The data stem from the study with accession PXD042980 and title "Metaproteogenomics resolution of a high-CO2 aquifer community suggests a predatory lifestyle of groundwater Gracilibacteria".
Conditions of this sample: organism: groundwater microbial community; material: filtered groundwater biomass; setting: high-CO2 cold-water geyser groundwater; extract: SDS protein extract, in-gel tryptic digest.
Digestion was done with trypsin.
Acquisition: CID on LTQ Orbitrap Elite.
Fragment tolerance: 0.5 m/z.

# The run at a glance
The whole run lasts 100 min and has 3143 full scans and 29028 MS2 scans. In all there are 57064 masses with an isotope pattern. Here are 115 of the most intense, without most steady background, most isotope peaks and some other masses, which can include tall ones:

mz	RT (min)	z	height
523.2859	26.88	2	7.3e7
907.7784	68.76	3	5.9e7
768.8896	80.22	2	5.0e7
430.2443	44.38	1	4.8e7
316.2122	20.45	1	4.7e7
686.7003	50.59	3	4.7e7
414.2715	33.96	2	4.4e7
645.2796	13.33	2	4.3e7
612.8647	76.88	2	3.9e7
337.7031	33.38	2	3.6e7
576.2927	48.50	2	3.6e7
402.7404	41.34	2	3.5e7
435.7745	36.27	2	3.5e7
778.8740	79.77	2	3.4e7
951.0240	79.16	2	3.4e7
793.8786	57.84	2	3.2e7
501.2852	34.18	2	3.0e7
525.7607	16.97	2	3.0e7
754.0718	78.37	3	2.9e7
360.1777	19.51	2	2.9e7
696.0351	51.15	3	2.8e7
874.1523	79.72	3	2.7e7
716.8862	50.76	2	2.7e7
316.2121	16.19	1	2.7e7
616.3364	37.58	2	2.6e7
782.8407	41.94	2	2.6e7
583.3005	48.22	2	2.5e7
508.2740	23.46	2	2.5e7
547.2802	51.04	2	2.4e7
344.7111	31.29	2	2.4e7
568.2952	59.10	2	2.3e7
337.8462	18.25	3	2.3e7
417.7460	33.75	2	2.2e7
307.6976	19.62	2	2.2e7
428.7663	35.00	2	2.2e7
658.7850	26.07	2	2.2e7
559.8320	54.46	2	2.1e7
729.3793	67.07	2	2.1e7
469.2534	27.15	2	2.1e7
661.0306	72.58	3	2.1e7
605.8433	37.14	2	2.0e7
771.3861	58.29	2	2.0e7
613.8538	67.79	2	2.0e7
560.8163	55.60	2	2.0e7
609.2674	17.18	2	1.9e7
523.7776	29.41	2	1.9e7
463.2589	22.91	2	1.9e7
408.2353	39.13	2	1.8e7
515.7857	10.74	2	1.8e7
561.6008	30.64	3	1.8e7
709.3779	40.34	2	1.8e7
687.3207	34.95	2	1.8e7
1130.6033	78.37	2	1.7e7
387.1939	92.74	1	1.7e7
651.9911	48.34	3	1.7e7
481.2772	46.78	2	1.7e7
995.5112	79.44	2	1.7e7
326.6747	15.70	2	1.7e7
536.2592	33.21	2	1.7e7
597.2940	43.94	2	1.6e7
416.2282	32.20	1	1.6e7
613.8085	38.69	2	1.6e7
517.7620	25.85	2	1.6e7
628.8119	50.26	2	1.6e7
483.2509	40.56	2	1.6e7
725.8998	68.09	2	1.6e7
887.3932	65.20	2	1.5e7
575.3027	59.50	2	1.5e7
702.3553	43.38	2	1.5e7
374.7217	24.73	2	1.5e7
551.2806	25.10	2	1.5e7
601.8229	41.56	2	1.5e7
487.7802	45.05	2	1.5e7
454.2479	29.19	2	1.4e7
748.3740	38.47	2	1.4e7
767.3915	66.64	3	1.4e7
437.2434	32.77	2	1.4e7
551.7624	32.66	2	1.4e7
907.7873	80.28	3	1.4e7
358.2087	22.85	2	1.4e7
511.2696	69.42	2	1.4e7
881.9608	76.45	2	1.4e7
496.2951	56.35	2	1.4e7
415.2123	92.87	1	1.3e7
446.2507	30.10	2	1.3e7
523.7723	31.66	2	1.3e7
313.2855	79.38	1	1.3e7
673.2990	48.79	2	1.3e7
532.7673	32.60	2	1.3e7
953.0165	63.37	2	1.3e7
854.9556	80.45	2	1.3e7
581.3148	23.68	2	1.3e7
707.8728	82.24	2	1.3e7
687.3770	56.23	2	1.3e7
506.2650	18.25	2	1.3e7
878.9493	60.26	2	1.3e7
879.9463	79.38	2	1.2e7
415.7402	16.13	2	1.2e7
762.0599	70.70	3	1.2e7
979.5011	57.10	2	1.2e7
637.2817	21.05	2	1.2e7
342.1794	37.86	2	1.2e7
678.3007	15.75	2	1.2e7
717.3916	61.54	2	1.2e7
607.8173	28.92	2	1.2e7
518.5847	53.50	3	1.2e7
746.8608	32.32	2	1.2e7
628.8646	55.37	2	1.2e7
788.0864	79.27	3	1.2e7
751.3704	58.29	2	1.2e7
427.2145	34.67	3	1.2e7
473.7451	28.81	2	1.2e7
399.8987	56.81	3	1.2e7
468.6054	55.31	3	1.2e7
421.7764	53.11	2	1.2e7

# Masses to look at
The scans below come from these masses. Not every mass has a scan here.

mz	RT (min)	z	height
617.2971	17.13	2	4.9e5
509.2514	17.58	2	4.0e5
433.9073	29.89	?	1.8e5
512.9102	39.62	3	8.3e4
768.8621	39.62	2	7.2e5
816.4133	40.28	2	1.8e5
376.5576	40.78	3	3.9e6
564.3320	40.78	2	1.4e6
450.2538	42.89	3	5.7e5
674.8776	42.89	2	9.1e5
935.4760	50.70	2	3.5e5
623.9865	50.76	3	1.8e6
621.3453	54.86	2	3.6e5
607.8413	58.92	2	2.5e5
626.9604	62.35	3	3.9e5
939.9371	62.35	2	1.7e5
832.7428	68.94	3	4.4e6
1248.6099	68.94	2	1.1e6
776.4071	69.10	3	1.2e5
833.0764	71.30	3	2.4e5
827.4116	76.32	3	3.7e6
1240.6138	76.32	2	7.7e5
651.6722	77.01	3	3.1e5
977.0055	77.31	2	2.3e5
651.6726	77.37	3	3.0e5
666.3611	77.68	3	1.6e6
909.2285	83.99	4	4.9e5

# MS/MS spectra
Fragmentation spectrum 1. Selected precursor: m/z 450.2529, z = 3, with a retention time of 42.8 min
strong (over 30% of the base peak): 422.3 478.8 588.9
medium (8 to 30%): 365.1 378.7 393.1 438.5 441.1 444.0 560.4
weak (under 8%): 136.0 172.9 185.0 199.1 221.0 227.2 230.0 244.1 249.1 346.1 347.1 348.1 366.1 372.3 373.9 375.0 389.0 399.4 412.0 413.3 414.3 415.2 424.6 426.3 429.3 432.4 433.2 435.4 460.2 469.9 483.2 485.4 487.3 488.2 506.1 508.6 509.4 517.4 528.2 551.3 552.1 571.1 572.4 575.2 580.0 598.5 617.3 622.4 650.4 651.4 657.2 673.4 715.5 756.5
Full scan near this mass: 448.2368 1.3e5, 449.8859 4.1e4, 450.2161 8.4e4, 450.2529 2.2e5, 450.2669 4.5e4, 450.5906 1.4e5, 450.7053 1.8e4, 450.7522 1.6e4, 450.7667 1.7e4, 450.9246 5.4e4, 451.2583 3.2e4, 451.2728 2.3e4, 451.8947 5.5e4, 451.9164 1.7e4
Rank 1: DGGYISGTIIKPK
Assignment confidence: confident, 99%
Alternative assignments: none in contention
Peaks accounted for: b2 = 172.9 | b3 = 230.0 | a4 = 365.1 | b4-H2O = 375.0 | y7^2 = 378.7 | b4 = 393.1 | y8^2 = 422.3 | y9^2 = 478.8 | y4 = 485.4 | b5-H2O = 488.2 | b5 = 506.1 | y10^2 = 560.4 | b6-H2O = 575.2 | y11^2 = 588.9 | y12^2 = 617.3 | b7 = 650.4 | b7 iso1 = 651.4

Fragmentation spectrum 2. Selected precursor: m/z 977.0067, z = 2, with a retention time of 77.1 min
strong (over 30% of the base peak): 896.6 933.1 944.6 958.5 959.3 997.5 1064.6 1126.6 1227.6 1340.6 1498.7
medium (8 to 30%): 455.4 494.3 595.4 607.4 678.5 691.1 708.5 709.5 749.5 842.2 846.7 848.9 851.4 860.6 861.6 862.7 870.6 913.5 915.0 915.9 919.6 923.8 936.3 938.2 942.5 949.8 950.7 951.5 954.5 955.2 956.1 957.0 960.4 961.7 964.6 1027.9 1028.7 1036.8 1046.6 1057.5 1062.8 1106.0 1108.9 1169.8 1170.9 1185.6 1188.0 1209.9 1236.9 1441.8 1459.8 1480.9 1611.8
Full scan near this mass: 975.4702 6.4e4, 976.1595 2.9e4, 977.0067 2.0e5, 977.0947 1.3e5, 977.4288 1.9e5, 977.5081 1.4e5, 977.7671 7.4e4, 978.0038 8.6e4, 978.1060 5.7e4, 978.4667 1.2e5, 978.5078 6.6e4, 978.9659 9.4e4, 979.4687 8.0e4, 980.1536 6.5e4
Rank 1: VNQIGTLTETFAAIEM(ox)AK
Assignment confidence: confident, 99%
Alternative assignments: none in contention
Peaks accounted for: b4 = 455.4 | y4 or b5-H2O = 494.3 | b6-H2O = 595.4 | y5 = 607.4 | y6 = 678.5 | b7-H2O = 708.5 | b7-NH3 = 709.5 | y7 = 749.5 | y16^2 = 870.6 | y8 = 896.6 | y9 = 997.5 | b10 = 1057.5 | y10 = 1126.6 | y11 = 1227.6 | y12 = 1340.6 | y13 = 1441.8 | b14 = 1459.8 | y14 = 1498.7 | y15 = 1611.8

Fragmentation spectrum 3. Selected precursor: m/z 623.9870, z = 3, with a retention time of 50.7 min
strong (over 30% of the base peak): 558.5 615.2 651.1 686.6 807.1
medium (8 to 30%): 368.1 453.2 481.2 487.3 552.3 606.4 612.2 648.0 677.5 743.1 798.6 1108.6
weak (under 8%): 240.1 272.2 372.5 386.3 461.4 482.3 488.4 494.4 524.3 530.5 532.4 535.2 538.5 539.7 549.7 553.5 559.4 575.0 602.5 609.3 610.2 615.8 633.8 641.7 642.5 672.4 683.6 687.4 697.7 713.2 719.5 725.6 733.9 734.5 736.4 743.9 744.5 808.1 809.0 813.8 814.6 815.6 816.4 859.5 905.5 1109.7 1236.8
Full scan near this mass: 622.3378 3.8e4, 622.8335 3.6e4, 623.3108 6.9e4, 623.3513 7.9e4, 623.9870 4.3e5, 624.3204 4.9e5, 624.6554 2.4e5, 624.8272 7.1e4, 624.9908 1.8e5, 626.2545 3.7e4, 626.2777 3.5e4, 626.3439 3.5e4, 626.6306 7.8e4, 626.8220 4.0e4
Rank 1: QEQIAALEKDWATNPR
Assignment confidence: confident, 99%
Alternative assignments: none in contention
Peaks accounted for: b2-H2O = 240.1 | y2 = 272.2 | b4-H2O = 481.2 | y4 = 487.3 | y4 iso1 = 488.4 | y8^2 = 494.4 | b5-H2O = 552.3 | y5 = 558.5 | y5 iso1 = 559.4 | y10-H2O^2 = 606.4 | y10^2 = 615.2 | b11-H2O^2 = 648.0 | y11^2 = 651.1 | y12-H2O^2 = 677.5 | y12^2 = 686.6 | b7-H2O = 736.4 | b13^2 or y13^2 = 743.1 | y6 = 744.5 | y14^2 = 807.1 | y7 = 859.5 | b10-H2O = 1108.6 | b10-H2O iso1 = 1109.7

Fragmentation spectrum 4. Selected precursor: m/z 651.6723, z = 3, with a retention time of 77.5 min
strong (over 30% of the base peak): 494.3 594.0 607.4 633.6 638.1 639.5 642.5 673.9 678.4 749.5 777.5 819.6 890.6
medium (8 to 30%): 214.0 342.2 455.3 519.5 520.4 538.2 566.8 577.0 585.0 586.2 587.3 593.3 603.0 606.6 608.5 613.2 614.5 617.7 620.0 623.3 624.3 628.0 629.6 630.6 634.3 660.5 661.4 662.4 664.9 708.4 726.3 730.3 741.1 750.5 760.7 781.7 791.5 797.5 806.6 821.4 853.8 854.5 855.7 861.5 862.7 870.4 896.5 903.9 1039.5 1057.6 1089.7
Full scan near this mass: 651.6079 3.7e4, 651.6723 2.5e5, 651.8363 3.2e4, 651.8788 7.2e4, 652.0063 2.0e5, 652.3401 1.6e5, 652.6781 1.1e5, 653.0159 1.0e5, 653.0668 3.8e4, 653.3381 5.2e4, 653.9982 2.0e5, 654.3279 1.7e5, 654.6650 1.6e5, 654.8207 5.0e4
The same neutral mass as scan 2, at another charge and at about the same time. The peaks in common include that scan's b4, b10, y5, y6, y7, y8 and y16^2.
Rank 1: VNQIGTLTETFAAIEM(ox)AK
Assignment confidence: confident, 99%
Alternative assignments: none in contention
Peaks accounted for: b3 = 342.2 | b4 = 455.3 | y4 = 494.3 | b11-H2O^2 = 594.0 | b11^2 = 603.0 | y5 = 607.4 | y5 iso1 = 608.5 | y11^2 = 614.5 | b12-H2O^2 = 629.6 | b12^2 = 638.1 | b13-H2O^2 = 664.9 | b13^2 = 673.9 | y6 = 678.4 | y7 = 749.5 | y7 iso1 = 750.5 | y15^2 = 806.6 | y16^2 = 870.4 | y8 = 896.5 | b17^2 = 903.9 | b10-H2O = 1039.5 | b10 = 1057.6

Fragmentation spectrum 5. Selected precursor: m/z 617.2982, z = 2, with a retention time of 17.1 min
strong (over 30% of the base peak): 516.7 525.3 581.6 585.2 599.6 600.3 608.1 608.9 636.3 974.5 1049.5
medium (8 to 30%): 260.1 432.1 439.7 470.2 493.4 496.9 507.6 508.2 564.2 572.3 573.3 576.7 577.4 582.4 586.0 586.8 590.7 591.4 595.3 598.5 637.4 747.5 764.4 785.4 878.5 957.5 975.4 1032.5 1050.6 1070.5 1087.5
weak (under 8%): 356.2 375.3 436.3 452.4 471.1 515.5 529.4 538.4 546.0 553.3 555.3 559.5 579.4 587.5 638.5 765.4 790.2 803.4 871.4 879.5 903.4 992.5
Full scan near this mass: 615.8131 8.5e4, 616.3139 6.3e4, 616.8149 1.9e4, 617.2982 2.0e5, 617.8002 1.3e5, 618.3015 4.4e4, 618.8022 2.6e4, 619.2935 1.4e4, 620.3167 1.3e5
Rank 1: AIGNNQGM(ox)GDIK
Assignment confidence: confident, 99%
Alternative assignments: none in contention
Peaks accounted for: y2 = 260.1 | b4 = 356.2 | y3 = 375.3 | y4 = 432.1 | y8^2 = 439.7 | b5-H2O = 452.4 | b5 = 470.2 | y9^2 = 496.9 | y10^2 = 525.3 | y5 = 579.4 | p-H2O^2 = 608.1 | y6 = 636.3 | y6 iso1 = 637.4 | y7 = 764.4 | y7 iso1 = 765.4 | b8-NH3 = 785.4 | y8 = 878.5 | y8 iso1 = 879.5 | b10 = 974.5 | y9 = 992.5 | y10 = 1049.5 | y10 iso1 = 1050.6 | b11-NH3 = 1070.5 | b11 = 1087.5

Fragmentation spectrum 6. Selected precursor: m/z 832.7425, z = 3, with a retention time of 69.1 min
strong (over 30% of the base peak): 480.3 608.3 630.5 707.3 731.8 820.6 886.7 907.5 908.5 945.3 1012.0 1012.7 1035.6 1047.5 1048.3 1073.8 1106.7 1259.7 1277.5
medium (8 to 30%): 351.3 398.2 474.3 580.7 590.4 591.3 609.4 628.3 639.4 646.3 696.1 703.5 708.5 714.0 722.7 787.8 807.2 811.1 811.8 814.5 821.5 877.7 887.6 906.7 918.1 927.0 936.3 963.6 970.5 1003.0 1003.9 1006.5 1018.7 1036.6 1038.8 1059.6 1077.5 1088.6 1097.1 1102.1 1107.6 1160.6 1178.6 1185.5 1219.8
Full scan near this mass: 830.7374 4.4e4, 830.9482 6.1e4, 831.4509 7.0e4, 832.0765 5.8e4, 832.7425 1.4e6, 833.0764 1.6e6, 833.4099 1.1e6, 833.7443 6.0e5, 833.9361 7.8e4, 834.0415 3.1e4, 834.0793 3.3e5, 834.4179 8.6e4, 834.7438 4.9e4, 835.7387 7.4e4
Rank 1: TSDVAGDGTTTATVLAQSIVQEGM(ox)K
Assignment confidence: confident, 99%
Alternative assignments: none in contention
Peaks accounted for: y3 = 351.3 | b5 = 474.3 | y4 = 480.3 | y5-NH3 = 591.3 | y5 = 608.3 | y5 iso1 = 609.4 | b7-H2O = 628.3 | b14-H2O^2 = 630.5 | b14^2 = 639.4 | b7 = 646.3 | b15^2 = 696.1 | b8 = 703.5 | y6 = 707.3 | y6 iso1 = 708.5 | b16^2 = 731.8 | y7 = 820.6 | y7 iso1 = 821.5 | b19-H2O^2 = 886.7 | y8 = 907.5 | y8 iso1 = 908.5 | b20^2 = 945.3 | b11 = 1006.5 | y20^2 = 1012.0 | y9 = 1035.6 | y9 iso1 = 1036.6 | y21^2 = 1047.5 | b22^2 = 1073.8 | b12 = 1077.5 | y22^2 = 1097.1 | b23^2 = 1102.1 | y10 = 1106.7 | y10 iso1 = 1107.6 | b13 = 1178.6 | y11 = 1219.8 | b14 = 1277.5

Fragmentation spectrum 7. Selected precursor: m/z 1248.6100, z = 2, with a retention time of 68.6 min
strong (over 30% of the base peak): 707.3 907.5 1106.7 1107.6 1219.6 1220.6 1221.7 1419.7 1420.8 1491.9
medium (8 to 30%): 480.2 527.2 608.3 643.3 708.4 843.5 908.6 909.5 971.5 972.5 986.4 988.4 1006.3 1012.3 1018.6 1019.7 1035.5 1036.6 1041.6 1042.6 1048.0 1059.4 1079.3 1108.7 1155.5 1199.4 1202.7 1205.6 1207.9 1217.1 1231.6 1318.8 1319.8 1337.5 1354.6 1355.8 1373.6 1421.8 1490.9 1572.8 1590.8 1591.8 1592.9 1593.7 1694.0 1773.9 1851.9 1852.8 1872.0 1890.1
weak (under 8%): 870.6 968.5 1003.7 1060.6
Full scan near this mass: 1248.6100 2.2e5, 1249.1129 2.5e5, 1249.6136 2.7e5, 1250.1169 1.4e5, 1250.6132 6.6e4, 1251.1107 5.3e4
Same neutral mass as scan 6, at another charge and at about the same time. The peaks in common include that scan's y4, y5, y6, y8, y9, y10, y11 and y20^2.
Rank 1: TSDVAGDGTTTATVLAQSIVQEGM(ox)K
Assignment confidence: confident, 99%
Alternative assignments: none in contention
Peaks accounted for: y4 = 480.2 | y5 = 608.3 | y6 = 707.3 | y6 iso1 = 708.4 | y8 = 907.5 | y8 iso1 = 908.6 | b11-H2O = 988.4 | b11 = 1006.3 | y20^2 = 1012.3 | y9-NH3 = 1018.6 | y9-NH3 iso1 = 1019.7 | y9 = 1035.5 | y9 iso1 = 1036.6 | b12-H2O = 1059.4 | b12-H2O iso1 = 1060.6 | y10 = 1106.7 | y11-NH3 = 1202.7 | y11 = 1219.6 | y12 = 1318.8 | y13 = 1419.7 | y14 = 1490.9 | y14 iso1 = 1491.9 | b17-NH3 = 1572.8 | y15 = 1591.8 | b20-NH3 = 1872.0

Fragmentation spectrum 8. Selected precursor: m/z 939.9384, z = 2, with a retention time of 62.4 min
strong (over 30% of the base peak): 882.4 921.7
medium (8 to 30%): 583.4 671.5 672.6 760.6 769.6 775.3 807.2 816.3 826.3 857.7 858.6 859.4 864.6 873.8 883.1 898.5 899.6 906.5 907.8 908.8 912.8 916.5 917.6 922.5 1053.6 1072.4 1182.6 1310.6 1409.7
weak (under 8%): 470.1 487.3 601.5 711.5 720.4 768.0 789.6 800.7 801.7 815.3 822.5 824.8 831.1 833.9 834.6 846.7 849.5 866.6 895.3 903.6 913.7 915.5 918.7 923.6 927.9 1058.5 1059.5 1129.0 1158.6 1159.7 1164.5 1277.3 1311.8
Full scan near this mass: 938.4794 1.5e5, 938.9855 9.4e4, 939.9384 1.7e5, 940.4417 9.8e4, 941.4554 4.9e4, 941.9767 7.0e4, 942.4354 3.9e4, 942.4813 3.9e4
Rank 1: DPEQVQEFVSHSWYK
Assignment confidence: confident, 99%
Alternative assignments: none in contention
Peaks accounted for: b4 = 470.1 | y4 = 583.4 | y5 = 720.4 | y12-H2O^2 = 760.6 | y12^2 = 769.6 | y6 = 807.2 | b7 = 826.3 | y13^2 = 833.9 | y14^2 = 882.4 | y7 = 906.5 | y8 = 1053.6 | b9 = 1072.4 | b10 = 1159.7 | y9-H2O = 1164.5 | y9 = 1182.6 | y10 = 1310.6 | y11 = 1409.7

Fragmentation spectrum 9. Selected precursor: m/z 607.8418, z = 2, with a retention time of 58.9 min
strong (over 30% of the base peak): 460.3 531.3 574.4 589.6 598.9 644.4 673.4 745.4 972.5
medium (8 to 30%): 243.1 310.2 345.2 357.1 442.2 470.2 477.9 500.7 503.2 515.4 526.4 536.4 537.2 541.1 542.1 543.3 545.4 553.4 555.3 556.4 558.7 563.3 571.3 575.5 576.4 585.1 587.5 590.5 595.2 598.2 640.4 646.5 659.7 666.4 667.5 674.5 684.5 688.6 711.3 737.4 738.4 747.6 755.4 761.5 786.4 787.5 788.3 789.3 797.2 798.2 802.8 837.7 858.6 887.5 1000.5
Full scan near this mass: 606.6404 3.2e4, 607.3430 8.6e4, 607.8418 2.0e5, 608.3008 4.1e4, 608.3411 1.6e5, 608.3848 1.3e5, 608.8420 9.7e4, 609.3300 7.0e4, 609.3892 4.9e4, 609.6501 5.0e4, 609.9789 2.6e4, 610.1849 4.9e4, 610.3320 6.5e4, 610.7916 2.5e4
Rank 1: LENITLADLGR
Assignment confidence: confident, 99%
Alternative assignments: none in contention
Peaks accounted for: b2 = 243.1 | y3 = 345.2 | b3 = 357.1 | a4 or y4-H2O = 442.2 | y4 = 460.3 | b4 = 470.2 | y5 = 531.3 | b5 = 571.3 | p-H2O^2 = 598.9 | y6 = 644.4 | b6-H2O = 666.4 | b6-H2O iso1 = 667.5 | b7-H2O = 737.4 | b7-NH3 = 738.4 | y7 = 745.4 | b7 = 755.4 | y8 = 858.6 | y9 = 972.5

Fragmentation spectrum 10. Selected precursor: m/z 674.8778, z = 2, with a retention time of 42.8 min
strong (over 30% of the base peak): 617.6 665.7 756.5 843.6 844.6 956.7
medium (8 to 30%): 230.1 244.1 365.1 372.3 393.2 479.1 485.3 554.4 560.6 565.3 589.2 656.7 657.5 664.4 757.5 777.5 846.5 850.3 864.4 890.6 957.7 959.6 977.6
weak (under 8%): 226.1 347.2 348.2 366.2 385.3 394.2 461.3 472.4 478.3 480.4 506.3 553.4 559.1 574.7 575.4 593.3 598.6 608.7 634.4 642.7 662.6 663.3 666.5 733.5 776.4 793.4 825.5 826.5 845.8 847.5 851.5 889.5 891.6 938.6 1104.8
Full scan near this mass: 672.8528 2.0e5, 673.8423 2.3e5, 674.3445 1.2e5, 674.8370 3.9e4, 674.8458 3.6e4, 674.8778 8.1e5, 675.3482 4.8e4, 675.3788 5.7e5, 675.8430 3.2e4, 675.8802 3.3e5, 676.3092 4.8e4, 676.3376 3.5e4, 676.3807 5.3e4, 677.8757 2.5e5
Same neutral mass as scan 1, at another charge and at about the same time. Shared peaks include that scan's b3, b4, b5, y4, y9^2, y10^2, y11^2 and y12^2.
Rank 1: DGGYISGTIIKPK
Assignment confidence: confident, 99%
Alternative assignments: none in contention
Peaks accounted for: b3 = 230.1 | y2 = 244.1 | a4 = 365.1 | y3 = 372.3 | b4 = 393.2 | b4 iso1 = 394.2 | a5 = 478.3 | y9^2 = 479.1 | y4 = 485.3 | b5 = 506.3 | y10^2 = 560.6 | a6 = 565.3 | y11^2 = 589.2 | b6 = 593.3 | y12^2 = 617.6 | p-H2O^2 = 665.7 | b8-H2O = 733.5 | y7 = 756.5 | y7 iso1 = 757.5 | y8-H2O = 825.5 | y8 = 843.6 | y8 iso1 = 844.6 | b9 = 864.4 | y9-H2O = 938.6 | y9 = 956.7 | y9 iso1 = 957.7 | b10-H2O = 959.6 | b10 = 977.6

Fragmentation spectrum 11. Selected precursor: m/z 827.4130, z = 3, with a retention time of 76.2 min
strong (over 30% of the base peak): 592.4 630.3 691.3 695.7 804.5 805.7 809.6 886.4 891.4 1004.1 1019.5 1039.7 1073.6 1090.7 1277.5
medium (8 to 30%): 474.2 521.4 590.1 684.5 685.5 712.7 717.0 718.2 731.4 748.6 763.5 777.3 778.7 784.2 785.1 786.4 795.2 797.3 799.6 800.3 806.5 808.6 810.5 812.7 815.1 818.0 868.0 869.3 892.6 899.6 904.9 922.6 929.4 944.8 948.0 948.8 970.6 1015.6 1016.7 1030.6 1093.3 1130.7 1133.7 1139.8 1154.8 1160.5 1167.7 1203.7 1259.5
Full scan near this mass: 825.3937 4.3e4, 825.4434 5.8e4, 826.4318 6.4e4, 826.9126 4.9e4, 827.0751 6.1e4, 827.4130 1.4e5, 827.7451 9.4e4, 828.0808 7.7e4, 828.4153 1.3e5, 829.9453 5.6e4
Relative to scan 7, the neutral mass is about 15.99 Da lighter. Shifted by that mass: that scan's y5 to 592.4, y6 to 691.3, y8 to 891.4, y9 to 1019.5, y10 to 1090.7.
Rank 1: TSDVAGDGTTTATVLAQSIVQEGMK
Assignment confidence: probable, 90%
Alternative assignments: none in contention
Peaks accounted for: b5 = 474.2 | b13^2 = 590.1 | y5 = 592.4 | b14-H2O^2 = 630.3 | y6 = 691.3 | b15^2 = 695.7 | b16^2 = 731.4 | y7 = 804.5 | y7 iso1 = 805.7 | b19-H2O^2 = 886.4 | y8 = 891.4 | y8 iso1 = 892.6 | y20^2 = 1004.1 | y9 = 1019.5 | y21^2 = 1039.7 | b22^2 = 1073.6 | y10 = 1090.7 | b23-H2O^2 = 1093.3 | b24^2 = 1167.7 | y11 = 1203.7 | b14 = 1277.5

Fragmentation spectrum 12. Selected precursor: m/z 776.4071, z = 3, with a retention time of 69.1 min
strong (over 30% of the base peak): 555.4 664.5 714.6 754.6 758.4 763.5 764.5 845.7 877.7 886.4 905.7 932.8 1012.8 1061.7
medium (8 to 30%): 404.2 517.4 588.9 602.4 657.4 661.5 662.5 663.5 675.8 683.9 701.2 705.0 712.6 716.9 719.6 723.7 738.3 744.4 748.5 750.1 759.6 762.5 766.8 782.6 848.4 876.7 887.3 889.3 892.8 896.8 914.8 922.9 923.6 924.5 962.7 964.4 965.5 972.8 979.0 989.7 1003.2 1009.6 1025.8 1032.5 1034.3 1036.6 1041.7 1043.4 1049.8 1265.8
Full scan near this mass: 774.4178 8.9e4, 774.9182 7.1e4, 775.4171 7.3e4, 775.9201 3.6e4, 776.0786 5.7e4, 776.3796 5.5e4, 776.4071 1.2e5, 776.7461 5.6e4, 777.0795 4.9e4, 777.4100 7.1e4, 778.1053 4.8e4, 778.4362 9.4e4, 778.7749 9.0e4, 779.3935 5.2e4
Rank 1: LQQDAAAPEISAAGQLVM(ox)LTQR
Assignment confidence: confident, 99%
Alternative assignments: none in contention
Peaks accounted for: y3 = 404.2 | y4 = 517.4 | y11^2 = 602.4 | y5 = 664.5 | y6 = 763.5 | y6 iso1 = 764.5 | y7 = 876.7 | y17^2 = 886.4 | b19^2 = 962.7 | a10 = 1009.6 | y9 = 1061.7

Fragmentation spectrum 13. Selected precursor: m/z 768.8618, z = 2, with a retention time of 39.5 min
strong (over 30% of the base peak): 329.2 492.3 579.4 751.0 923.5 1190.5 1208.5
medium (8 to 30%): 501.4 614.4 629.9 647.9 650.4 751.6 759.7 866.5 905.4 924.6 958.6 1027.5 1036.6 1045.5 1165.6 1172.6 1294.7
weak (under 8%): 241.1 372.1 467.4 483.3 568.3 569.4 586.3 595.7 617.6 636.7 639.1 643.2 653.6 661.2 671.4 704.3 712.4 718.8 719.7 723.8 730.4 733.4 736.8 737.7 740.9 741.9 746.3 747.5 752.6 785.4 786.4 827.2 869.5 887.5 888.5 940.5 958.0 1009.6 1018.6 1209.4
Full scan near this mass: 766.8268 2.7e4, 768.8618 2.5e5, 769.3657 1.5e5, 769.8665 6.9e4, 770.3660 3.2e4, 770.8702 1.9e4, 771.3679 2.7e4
Rank 1: IEEELGDTASYPGR
Assignment confidence: confident, 99%
Alternative assignments: none in contention
Peaks accounted for: y3 = 329.2 | b3 = 372.1 | b4-H2O = 483.3 | y4 = 492.3 | b4 = 501.4 | y5 = 579.4 | a5 = 586.3 | b5 = 614.4 | y12^2 = 647.9 | y6 = 650.4 | b6 = 671.4 | y13^2 = 712.4 | y7-H2O = 733.4 | y7 = 751.6 | y7 iso1 = 752.6 | p-H2O^2 = 759.7 | b7 = 786.4 | y8 = 866.5 | b8-H2O = 869.5 | b8 = 887.5 | b8 iso1 = 888.5 | y9-H2O = 905.4 | y9 = 923.5 | y9 iso1 = 924.6 | b9-H2O = 940.5 | b9 = 958.6 | y10-H2O = 1018.6 | b10-H2O = 1027.5 | y10 = 1036.6 | b10 = 1045.5 | y11 = 1165.6 | b11-H2O = 1190.5 | b11 = 1208.5 | b11 iso1 = 1209.4 | y12 = 1294.7

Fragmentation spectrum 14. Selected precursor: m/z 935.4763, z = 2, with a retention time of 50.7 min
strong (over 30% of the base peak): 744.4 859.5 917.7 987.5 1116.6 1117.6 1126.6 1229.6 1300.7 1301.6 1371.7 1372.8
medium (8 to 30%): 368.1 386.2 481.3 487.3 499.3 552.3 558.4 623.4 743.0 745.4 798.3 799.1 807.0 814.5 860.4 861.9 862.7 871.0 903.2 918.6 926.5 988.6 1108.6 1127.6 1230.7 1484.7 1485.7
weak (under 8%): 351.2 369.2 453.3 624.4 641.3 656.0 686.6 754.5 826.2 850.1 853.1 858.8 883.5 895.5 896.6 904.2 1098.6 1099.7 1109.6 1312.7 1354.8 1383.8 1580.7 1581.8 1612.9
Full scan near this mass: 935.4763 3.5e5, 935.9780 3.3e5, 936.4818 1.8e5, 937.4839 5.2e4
The same neutral mass as scan 3, at another charge and at about the same time. The peaks in common include that scan's y4, y5, y6, y7, y12^2 and y14^2.
Rank 1: QEQIAALEKDWATNPR
Assignment confidence: confident, 99%
Alternative assignments: none in contention
Peaks accounted for: b3-H2O = 368.1 | b3 or y3 = 386.2 | b4-H2O = 481.3 | y4 = 487.3 | b4 = 499.3 | b5-H2O = 552.3 | y5 = 558.4 | b6-H2O = 623.4 | b6 = 641.3 | y12^2 = 686.6 | y13^2 or b13^2 = 743.0 | y6 = 744.4 | y6 iso1 = 745.4 | b7 = 754.5 | y14^2 = 807.0 | y7 = 859.5 | y7 iso1 = 860.4 | b8 = 883.5 | p-H2O^2 = 926.5 | y8 = 987.5 | y8 iso1 = 988.6 | b10-H2O = 1108.6 | y9 = 1116.6 | y9 iso1 = 1117.6 | b10 = 1126.6 | b10 iso1 = 1127.6 | y10 = 1229.6 | y10 iso1 = 1230.7 | y11 = 1300.7 | y11 iso1 = 1301.6 | b11 = 1312.7 | y12-NH3 = 1354.8 | y12 = 1371.7 | y12 iso1 = 1372.8 | b12 = 1383.8 | b13 or y13 = 1484.7 | b14-H2O = 1580.7 | y14 = 1612.9

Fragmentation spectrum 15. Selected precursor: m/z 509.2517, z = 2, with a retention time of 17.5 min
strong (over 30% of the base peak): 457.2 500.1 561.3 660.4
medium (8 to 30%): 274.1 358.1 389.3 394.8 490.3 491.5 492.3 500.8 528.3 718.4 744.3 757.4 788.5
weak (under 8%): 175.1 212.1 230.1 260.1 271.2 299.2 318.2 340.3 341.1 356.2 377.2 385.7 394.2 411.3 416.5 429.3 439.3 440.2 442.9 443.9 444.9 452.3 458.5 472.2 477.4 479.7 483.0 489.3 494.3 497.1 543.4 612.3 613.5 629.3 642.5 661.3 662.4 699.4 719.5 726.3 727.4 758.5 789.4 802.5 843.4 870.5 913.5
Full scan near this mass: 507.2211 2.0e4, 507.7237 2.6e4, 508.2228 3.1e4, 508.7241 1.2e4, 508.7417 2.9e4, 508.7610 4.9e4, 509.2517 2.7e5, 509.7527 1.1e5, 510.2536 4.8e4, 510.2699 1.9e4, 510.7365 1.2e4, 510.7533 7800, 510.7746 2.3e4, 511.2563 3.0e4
Rank 1: NDQVATDVR
Assignment confidence: confident, 99%
Alternative assignments: none in contention
Peaks accounted for: y1 = 175.1 | b2-H2O = 212.1 | b2 = 230.1 | y2 = 274.1 | b3-NH3 = 341.1 | b3 = 358.1 | y3 = 389.3 | y7^2 = 394.8 | a4 = 429.3 | b4-H2O = 439.3 | b4-NH3 = 440.2 | y8^2 = 452.3 | b4 = 457.2 | y4-H2O = 472.2 | y4 = 490.3 | p-H2O^2 = 500.1 | b5 = 528.3 | y5-H2O = 543.4 | y5 = 561.3 | b6-NH3 = 612.3 | b6 = 629.3 | y6-H2O = 642.5 | y6 = 660.4 | y6 iso1 = 661.3 | b7-H2O = 726.3 | b7 = 744.3 | y7 = 788.5 | y7 iso1 = 789.4 | b8 = 843.4

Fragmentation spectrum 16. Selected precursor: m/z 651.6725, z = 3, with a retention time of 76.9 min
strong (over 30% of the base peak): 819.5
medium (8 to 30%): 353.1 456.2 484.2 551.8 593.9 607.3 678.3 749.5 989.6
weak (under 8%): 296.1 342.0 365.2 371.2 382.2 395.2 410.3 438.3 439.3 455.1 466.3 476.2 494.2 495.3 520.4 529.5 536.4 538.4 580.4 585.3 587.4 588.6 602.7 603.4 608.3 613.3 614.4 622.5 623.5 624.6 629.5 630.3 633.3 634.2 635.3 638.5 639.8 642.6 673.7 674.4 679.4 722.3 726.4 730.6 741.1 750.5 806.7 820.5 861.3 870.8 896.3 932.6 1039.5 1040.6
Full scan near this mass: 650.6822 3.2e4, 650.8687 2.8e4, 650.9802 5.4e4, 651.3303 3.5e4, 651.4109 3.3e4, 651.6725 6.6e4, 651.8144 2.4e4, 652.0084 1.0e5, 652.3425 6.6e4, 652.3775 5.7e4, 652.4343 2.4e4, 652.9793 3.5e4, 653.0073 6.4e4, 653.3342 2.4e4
Same precursor as scan 4. The peaks in common include scan 4's y5, y6, y7 and y11^2.
Rank 1: VNQIGTLTETFAAIEM(ox)AK
Assignment confidence: confident, 99%
Alternative assignments: none in contention
Peaks accounted for: y3 = 365.2 | b4-NH3 = 438.3 | a5 = 484.2 | b10^2 = 529.5 | b11-H2O^2 = 593.9 | y5 = 607.3 | y5 iso1 = 608.3 | b6 = 613.3 | y11^2 = 614.4 | y6 = 678.3 | y6 iso1 = 679.4 | y7 = 749.5 | y7 iso1 = 750.5 | b10-H2O = 1039.5 | b10-H2O iso1 = 1040.6

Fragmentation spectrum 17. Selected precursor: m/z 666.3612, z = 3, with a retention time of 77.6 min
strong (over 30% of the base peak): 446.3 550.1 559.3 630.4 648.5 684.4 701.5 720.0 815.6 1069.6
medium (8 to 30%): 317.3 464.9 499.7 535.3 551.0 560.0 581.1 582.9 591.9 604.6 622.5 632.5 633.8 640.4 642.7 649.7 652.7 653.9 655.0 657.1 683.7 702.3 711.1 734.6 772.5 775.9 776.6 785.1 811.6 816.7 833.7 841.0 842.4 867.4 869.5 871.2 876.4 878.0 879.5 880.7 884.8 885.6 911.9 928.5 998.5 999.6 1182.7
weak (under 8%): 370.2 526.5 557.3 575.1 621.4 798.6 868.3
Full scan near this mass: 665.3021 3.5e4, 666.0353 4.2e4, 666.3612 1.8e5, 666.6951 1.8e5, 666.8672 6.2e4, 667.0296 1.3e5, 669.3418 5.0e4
Rank 1: EIADQTNLLALNAAIEAAR
Assignment confidence: possible, 60%
Alternative assignments: DIAEQTNLLALNAAIEAAR (possible, 40%)
More than one peptide fits the precursor and some of the fragments.
Peaks accounted for, taking the likeliest candidate: y3 = 317.3 | y4 = 446.3 | y9^2 = 464.9 | b10-H2O^2 = 526.5 | b10^2 = 535.3 | b5 = 557.3 | y5 = 559.3 | b11-H2O^2 = 582.9 | b11^2 = 591.9 | y6 = 630.4 | b13^2 = 684.4 | y7 = 701.5 | y7 iso1 = 702.3 | b14-H2O^2 = 711.1 | b14^2 = 720.0 | b7 = 772.5 | y15^2 = 785.1 | y8-NH3 = 798.6 | y8 = 815.6 | y8 iso1 = 816.7 | b16^2 = 841.0 | y16^2 = 842.4 | y17^2 = 878.0 | y9 = 928.5 | b9 = 998.5 | y10 = 999.6 | b10 = 1069.6 | b11 = 1182.7

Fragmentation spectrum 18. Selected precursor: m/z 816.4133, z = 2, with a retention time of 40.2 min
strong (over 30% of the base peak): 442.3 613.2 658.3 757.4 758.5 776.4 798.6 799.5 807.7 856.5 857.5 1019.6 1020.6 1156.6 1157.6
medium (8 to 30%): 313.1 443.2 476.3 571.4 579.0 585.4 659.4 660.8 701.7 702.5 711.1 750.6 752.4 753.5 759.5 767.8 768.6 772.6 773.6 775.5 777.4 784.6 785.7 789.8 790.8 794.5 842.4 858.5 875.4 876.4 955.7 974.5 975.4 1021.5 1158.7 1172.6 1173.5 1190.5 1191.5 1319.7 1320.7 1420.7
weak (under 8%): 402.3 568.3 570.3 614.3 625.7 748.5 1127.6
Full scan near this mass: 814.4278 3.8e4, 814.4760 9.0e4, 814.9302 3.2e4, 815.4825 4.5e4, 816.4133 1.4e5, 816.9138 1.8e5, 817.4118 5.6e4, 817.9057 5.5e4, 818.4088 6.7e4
Rank 1: PNTYHYVVSEPLGR
Assignment confidence: confident, 99%
Alternative assignments: none in contention
Peaks accounted for: b3 = 313.1 | y4 = 442.3 | y4 iso1 = 443.2 | b4 = 476.3 | y5 = 571.4 | y10^2 = 579.0 | b5 = 613.2 | b5 iso1 = 614.3 | y6 = 658.3 | y6 iso1 = 659.4 | y12^2 = 711.1 | a6 = 748.5 | y7 = 757.4 | y7 iso1 = 758.5 | b6 = 776.4 | b6 iso1 = 777.4 | p-H2O^2 = 807.7 | y8 = 856.5 | y8 iso1 = 857.5 | b7 = 875.4 | b7 iso1 = 876.4 | b8 = 974.5 | y9 = 1019.6 | y9 iso1 = 1020.6 | y10 = 1156.6 | y10 iso1 = 1157.6 | b10-H2O = 1172.6 | b10 = 1190.5 | b10 iso1 = 1191.5 | y11 = 1319.7 | y11 iso1 = 1320.7 | y12 = 1420.7

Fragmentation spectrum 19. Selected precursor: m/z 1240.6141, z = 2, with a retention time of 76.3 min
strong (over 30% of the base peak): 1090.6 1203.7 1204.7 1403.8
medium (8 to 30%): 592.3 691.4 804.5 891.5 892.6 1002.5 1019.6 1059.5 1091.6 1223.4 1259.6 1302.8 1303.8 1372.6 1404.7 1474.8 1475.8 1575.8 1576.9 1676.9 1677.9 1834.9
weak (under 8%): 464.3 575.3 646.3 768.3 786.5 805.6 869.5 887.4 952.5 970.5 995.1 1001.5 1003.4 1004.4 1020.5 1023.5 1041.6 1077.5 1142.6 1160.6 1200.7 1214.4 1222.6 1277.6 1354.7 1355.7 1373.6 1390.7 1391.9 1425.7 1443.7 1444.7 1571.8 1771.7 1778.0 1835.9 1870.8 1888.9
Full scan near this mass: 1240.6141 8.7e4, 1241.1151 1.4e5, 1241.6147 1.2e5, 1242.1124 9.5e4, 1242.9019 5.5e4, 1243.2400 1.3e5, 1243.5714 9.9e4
The same neutral mass as scan 11, in a different charge state and at about the same time. Shared peaks include scan 11's b14, y5, y6, y7, y8, y9, y10 and y11.
Rank 1: TSDVAGDGTTTATVLAQSIVQEGMK
Assignment confidence: confident, 99%
Alternative assignments: none in contention
Peaks accounted for: y4 = 464.3 | y5-NH3 = 575.3 | y5 = 592.3 | b7 = 646.3 | y6 = 691.4 | y7 = 804.5 | y7 iso1 = 805.6 | b10-H2O = 887.4 | y8 = 891.5 | y8 iso1 = 892.6 | y20-H2O^2 = 995.1 | y9-H2O = 1001.5 | y9-NH3 = 1002.5 | y9-NH3 iso1 = 1003.4 | y9 = 1019.6 | y9 iso1 = 1020.5 | b12-H2O = 1059.5 | b12 = 1077.5 | y10 = 1090.6 | y10 iso1 = 1091.6 | b13-H2O = 1160.6 | y11 = 1203.7 | y11 iso1 = 1204.7 | b14-H2O = 1259.6 | b14 = 1277.6 | y12 = 1302.8 | y12 iso1 = 1303.8 | b15-H2O = 1372.6 | b15-H2O iso1 = 1373.6 | b15 = 1390.7 | b15 iso1 = 1391.9 | y13 = 1403.8 | y13 iso1 = 1404.7 | b16-H2O = 1443.7 | b16-H2O iso1 = 1444.7 | y14 = 1474.8 | y14 iso1 = 1475.8 | b17-H2O = 1571.8 | y15 = 1575.8 | y15 iso1 = 1576.9 | y16 = 1676.9 | y16 iso1 = 1677.9 | b19-H2O = 1771.7 | y17 = 1778.0 | y18 = 1834.9 | y18 iso1 = 1835.9 | b20-H2O = 1870.8 | b20 = 1888.9

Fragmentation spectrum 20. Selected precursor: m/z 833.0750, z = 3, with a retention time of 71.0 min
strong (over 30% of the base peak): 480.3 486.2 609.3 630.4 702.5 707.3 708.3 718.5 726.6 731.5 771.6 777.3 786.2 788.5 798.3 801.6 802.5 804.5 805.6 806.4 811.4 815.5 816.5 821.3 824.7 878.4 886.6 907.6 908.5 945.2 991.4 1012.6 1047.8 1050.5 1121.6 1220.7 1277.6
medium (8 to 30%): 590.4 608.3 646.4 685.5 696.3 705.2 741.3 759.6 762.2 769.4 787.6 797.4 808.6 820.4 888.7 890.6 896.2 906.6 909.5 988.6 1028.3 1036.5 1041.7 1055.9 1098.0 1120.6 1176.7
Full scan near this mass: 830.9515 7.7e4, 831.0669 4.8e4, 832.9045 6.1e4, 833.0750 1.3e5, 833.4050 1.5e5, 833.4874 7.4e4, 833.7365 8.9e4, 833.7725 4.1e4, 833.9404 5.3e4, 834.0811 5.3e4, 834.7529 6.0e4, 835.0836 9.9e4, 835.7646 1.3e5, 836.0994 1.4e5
Relative to scan 6, the neutral mass is about 1.00 Da heavier. Recurring here: scan 6's b14, b15^2, b16^2, y4, y5, y6, y7 and y8.
Rank 1: TSDVAGDGTTTATVLAQ(deam)SIVQEGM(ox)K
Assignment confidence: probable, 85%
Alternative assignments: TSDVAGDGTTTATVLAQSIVQ(deam)EGM(ox)K (unlikely, 10%)
Localization is not certain.
Peaks accounted for, taking the likeliest candidate: y4 = 480.3 | y5 = 608.3 | b7 = 646.4 | b15^2 = 696.3 | y6 = 707.3 | b16^2 = 731.5 | y15^2 = 797.4 | b9 = 804.5 | y7 = 820.4 | y8-NH3 = 890.6 | b19^2 = 896.2 | y8 = 907.6 | y20^2 = 1012.6 | y9 = 1036.5 | y22^2 = 1098.0 | y11 = 1220.7 | b14 = 1277.6

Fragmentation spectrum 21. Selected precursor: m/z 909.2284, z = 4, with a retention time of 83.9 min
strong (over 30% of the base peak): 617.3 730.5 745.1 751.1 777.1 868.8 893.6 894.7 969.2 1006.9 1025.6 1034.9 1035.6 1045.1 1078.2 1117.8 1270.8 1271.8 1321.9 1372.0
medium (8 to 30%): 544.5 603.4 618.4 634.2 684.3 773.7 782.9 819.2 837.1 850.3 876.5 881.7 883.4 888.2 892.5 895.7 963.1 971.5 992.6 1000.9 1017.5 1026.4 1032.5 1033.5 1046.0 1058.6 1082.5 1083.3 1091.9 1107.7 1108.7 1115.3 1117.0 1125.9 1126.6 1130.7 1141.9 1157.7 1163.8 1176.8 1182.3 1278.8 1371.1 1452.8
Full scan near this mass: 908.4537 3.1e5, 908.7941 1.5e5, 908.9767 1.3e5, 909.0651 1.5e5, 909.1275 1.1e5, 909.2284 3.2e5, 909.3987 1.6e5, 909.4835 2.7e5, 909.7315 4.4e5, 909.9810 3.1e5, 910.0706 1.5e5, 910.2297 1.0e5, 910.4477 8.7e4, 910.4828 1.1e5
Rank 1: VKEFAIVALHSAPSDAVAEINSLYDVYLDVQQK with an M+1 precursor
Assignment confidence: unlikely, 20%
Alternative assignments: VKEFAIVALHSAPSDAVAEIN(deam)SLYDVYLDVQQK (unlikely, 10%); none of these (likely, 70%)
A deamidated peptide is hard to tell from a heavier isotope of the unmodified one.
Peaks accounted for, taking the likeliest candidate: y5 = 617.3 | y5 iso1 = 618.4 | b12^2 = 634.2 | y6 = 730.5 | b22^3 = 751.1 | b16^2 = 819.2 | b17^2 = 868.8 | y7-NH3 = 876.5 | y7 = 893.6 | y7 iso1 = 894.7 | b9 = 971.5 | y8 = 992.6 | y18^2 = 1034.9 | b21^2 = 1082.5 | y9 = 1107.7 | b22^2 = 1125.9 | b23^2 = 1182.3 | y10 = 1270.8 | y10 iso1 = 1271.8 | b26^2 = 1371.1

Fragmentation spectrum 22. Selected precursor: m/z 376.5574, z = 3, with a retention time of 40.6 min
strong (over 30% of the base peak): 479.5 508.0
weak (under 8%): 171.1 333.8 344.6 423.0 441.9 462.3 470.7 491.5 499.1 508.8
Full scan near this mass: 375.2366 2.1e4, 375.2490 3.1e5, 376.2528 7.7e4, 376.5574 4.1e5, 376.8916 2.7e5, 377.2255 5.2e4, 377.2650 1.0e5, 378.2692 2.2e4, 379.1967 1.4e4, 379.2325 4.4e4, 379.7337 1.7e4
Rank 1: LGLRPEPFAK
Assignment confidence: confident, 99%
Alternative assignments: none in contention
Peaks accounted for: b2 = 171.1 | b6^2 = 333.8 | y7^2 = 423.0 | y4 = 462.3 | y8^2 = 479.5 | y9^2 = 508.0

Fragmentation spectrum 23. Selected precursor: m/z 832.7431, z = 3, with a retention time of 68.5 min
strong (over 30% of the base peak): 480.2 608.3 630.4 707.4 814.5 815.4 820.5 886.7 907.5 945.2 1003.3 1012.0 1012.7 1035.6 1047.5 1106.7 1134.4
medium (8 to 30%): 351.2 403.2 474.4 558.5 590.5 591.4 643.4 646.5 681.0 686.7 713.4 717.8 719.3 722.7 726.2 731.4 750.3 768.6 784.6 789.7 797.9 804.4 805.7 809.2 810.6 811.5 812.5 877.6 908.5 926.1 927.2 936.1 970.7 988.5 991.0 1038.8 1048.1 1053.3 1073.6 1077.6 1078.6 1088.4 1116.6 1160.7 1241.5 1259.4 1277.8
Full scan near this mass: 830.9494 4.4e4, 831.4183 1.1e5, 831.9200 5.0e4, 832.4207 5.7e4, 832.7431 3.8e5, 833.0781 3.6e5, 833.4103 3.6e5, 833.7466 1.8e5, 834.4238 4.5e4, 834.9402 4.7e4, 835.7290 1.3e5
The same precursor as scan 6. Recurring here: scan 6's y5, y6, y7, y8, y9, y10, y20^2 and y21^2.
Rank 1: TSDVAGDGTTTATVLAQSIVQEGM(ox)K
Assignment confidence: confident, 99%
Alternative assignments: none in contention
Peaks accounted for: y3 = 351.2 | b4 = 403.2 | b5 = 474.4 | y4 = 480.2 | y5 = 608.3 | b14-H2O^2 = 630.4 | y6 = 707.4 | b16^2 = 731.4 | b9 = 804.4 | y7 = 820.5 | b19-H2O^2 = 886.7 | y8 = 907.5 | y8 iso1 = 908.5 | y18^2 = 926.1 | b20-H2O^2 = 936.1 | b20^2 = 945.2 | b11-H2O = 988.5 | y20^2 = 1012.0 | y9 = 1035.6 | y21^2 = 1047.5 | b22^2 = 1073.6 | b12 = 1077.6 | y10 = 1106.7

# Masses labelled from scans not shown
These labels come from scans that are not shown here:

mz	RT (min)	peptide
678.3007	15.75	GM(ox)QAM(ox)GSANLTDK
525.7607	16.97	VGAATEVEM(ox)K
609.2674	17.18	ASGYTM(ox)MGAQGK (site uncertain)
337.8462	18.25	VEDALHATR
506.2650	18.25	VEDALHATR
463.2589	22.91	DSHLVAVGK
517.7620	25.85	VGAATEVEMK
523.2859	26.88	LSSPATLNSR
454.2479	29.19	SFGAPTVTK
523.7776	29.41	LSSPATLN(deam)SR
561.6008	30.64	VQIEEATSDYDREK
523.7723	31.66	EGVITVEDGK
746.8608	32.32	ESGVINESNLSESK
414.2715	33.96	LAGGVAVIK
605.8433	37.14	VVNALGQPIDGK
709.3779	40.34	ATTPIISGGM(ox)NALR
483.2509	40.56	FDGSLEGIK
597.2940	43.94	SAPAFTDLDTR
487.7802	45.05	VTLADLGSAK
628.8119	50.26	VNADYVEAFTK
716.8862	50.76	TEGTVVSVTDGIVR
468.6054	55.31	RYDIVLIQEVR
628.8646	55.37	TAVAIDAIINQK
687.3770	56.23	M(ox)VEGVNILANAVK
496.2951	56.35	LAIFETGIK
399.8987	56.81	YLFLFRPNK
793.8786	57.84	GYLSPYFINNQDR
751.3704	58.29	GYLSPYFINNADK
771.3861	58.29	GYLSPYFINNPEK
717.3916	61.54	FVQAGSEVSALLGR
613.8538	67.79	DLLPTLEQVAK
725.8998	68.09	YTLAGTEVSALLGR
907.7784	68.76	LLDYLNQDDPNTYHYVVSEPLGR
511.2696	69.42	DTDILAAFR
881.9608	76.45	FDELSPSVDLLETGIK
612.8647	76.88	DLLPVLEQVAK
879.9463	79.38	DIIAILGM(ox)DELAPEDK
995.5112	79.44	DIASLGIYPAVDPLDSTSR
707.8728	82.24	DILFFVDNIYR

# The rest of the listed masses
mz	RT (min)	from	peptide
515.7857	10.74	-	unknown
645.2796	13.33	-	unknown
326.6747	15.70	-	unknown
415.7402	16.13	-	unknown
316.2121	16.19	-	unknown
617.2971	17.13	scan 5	AIGNNQGM(ox)GDIK
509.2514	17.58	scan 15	NDQVATDVR
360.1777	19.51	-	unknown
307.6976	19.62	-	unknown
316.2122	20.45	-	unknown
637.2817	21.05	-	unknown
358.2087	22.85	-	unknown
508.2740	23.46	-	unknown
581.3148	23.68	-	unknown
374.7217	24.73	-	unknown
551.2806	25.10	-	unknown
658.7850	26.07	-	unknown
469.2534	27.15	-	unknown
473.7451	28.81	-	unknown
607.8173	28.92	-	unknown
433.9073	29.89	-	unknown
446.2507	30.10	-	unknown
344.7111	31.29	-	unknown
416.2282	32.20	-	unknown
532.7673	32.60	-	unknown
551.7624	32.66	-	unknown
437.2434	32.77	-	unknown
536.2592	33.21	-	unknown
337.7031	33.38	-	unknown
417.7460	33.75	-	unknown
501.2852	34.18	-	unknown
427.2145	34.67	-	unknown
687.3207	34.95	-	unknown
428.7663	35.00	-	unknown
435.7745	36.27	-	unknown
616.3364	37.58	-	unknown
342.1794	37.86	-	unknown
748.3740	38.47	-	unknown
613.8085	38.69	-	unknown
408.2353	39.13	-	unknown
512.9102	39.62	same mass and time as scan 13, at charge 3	IEEELGDTASYPGR
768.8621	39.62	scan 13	IEEELGDTASYPGR
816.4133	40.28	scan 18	PNTYHYVVSEPLGR
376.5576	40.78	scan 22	LGLRPEPFAK
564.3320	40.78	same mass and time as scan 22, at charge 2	LGLRPEPFAK
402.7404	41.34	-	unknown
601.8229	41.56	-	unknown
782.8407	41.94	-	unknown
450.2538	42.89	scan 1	DGGYISGTIIKPK
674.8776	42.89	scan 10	DGGYISGTIIKPK
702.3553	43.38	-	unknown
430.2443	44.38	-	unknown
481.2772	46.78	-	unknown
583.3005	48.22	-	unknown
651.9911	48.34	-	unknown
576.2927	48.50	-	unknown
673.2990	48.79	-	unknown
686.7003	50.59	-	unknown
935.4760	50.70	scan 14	QEQIAALEKDWATNPR
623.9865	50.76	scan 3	QEQIAALEKDWATNPR
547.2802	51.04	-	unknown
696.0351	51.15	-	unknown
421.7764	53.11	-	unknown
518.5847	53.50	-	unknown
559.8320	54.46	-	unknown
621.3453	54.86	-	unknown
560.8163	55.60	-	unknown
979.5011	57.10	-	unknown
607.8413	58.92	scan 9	LENITLADLGR
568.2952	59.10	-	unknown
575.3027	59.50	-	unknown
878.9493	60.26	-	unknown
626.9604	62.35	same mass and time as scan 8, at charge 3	DPEQVQEFVSHSWYK
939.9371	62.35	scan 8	DPEQVQEFVSHSWYK
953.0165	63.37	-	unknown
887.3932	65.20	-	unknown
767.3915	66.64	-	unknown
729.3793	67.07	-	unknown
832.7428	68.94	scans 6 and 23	TSDVAGDGTTTATVLAQSIVQEGM(ox)K
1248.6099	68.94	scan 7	TSDVAGDGTTTATVLAQSIVQEGM(ox)K
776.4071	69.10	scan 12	LQQDAAAPEISAAGQLVM(ox)LTQR
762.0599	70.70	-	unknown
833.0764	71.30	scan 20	TSDVAGDGTTTATVLAQ(deam)SIVQEGM(ox)K (site uncertain)
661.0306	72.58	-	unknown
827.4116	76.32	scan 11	TSDVAGDGTTTATVLAQSIVQEGMK
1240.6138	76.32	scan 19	TSDVAGDGTTTATVLAQSIVQEGMK
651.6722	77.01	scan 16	VNQIGTLTETFAAIEM(ox)AK
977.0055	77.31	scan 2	VNQIGTLTETFAAIEM(ox)AK
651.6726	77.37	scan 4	VNQIGTLTETFAAIEM(ox)AK
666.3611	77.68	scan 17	EIADQTNLLALNAAIEAAR (uncertain)
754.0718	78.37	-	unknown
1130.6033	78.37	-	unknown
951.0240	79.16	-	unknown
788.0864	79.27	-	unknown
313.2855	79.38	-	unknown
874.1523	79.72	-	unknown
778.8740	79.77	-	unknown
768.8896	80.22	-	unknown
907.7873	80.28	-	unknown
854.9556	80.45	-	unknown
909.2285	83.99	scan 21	VKEFAIVALHSAPSDAVAEINSLYDVYLDVQQK with an M+1 precursor (only a guess)
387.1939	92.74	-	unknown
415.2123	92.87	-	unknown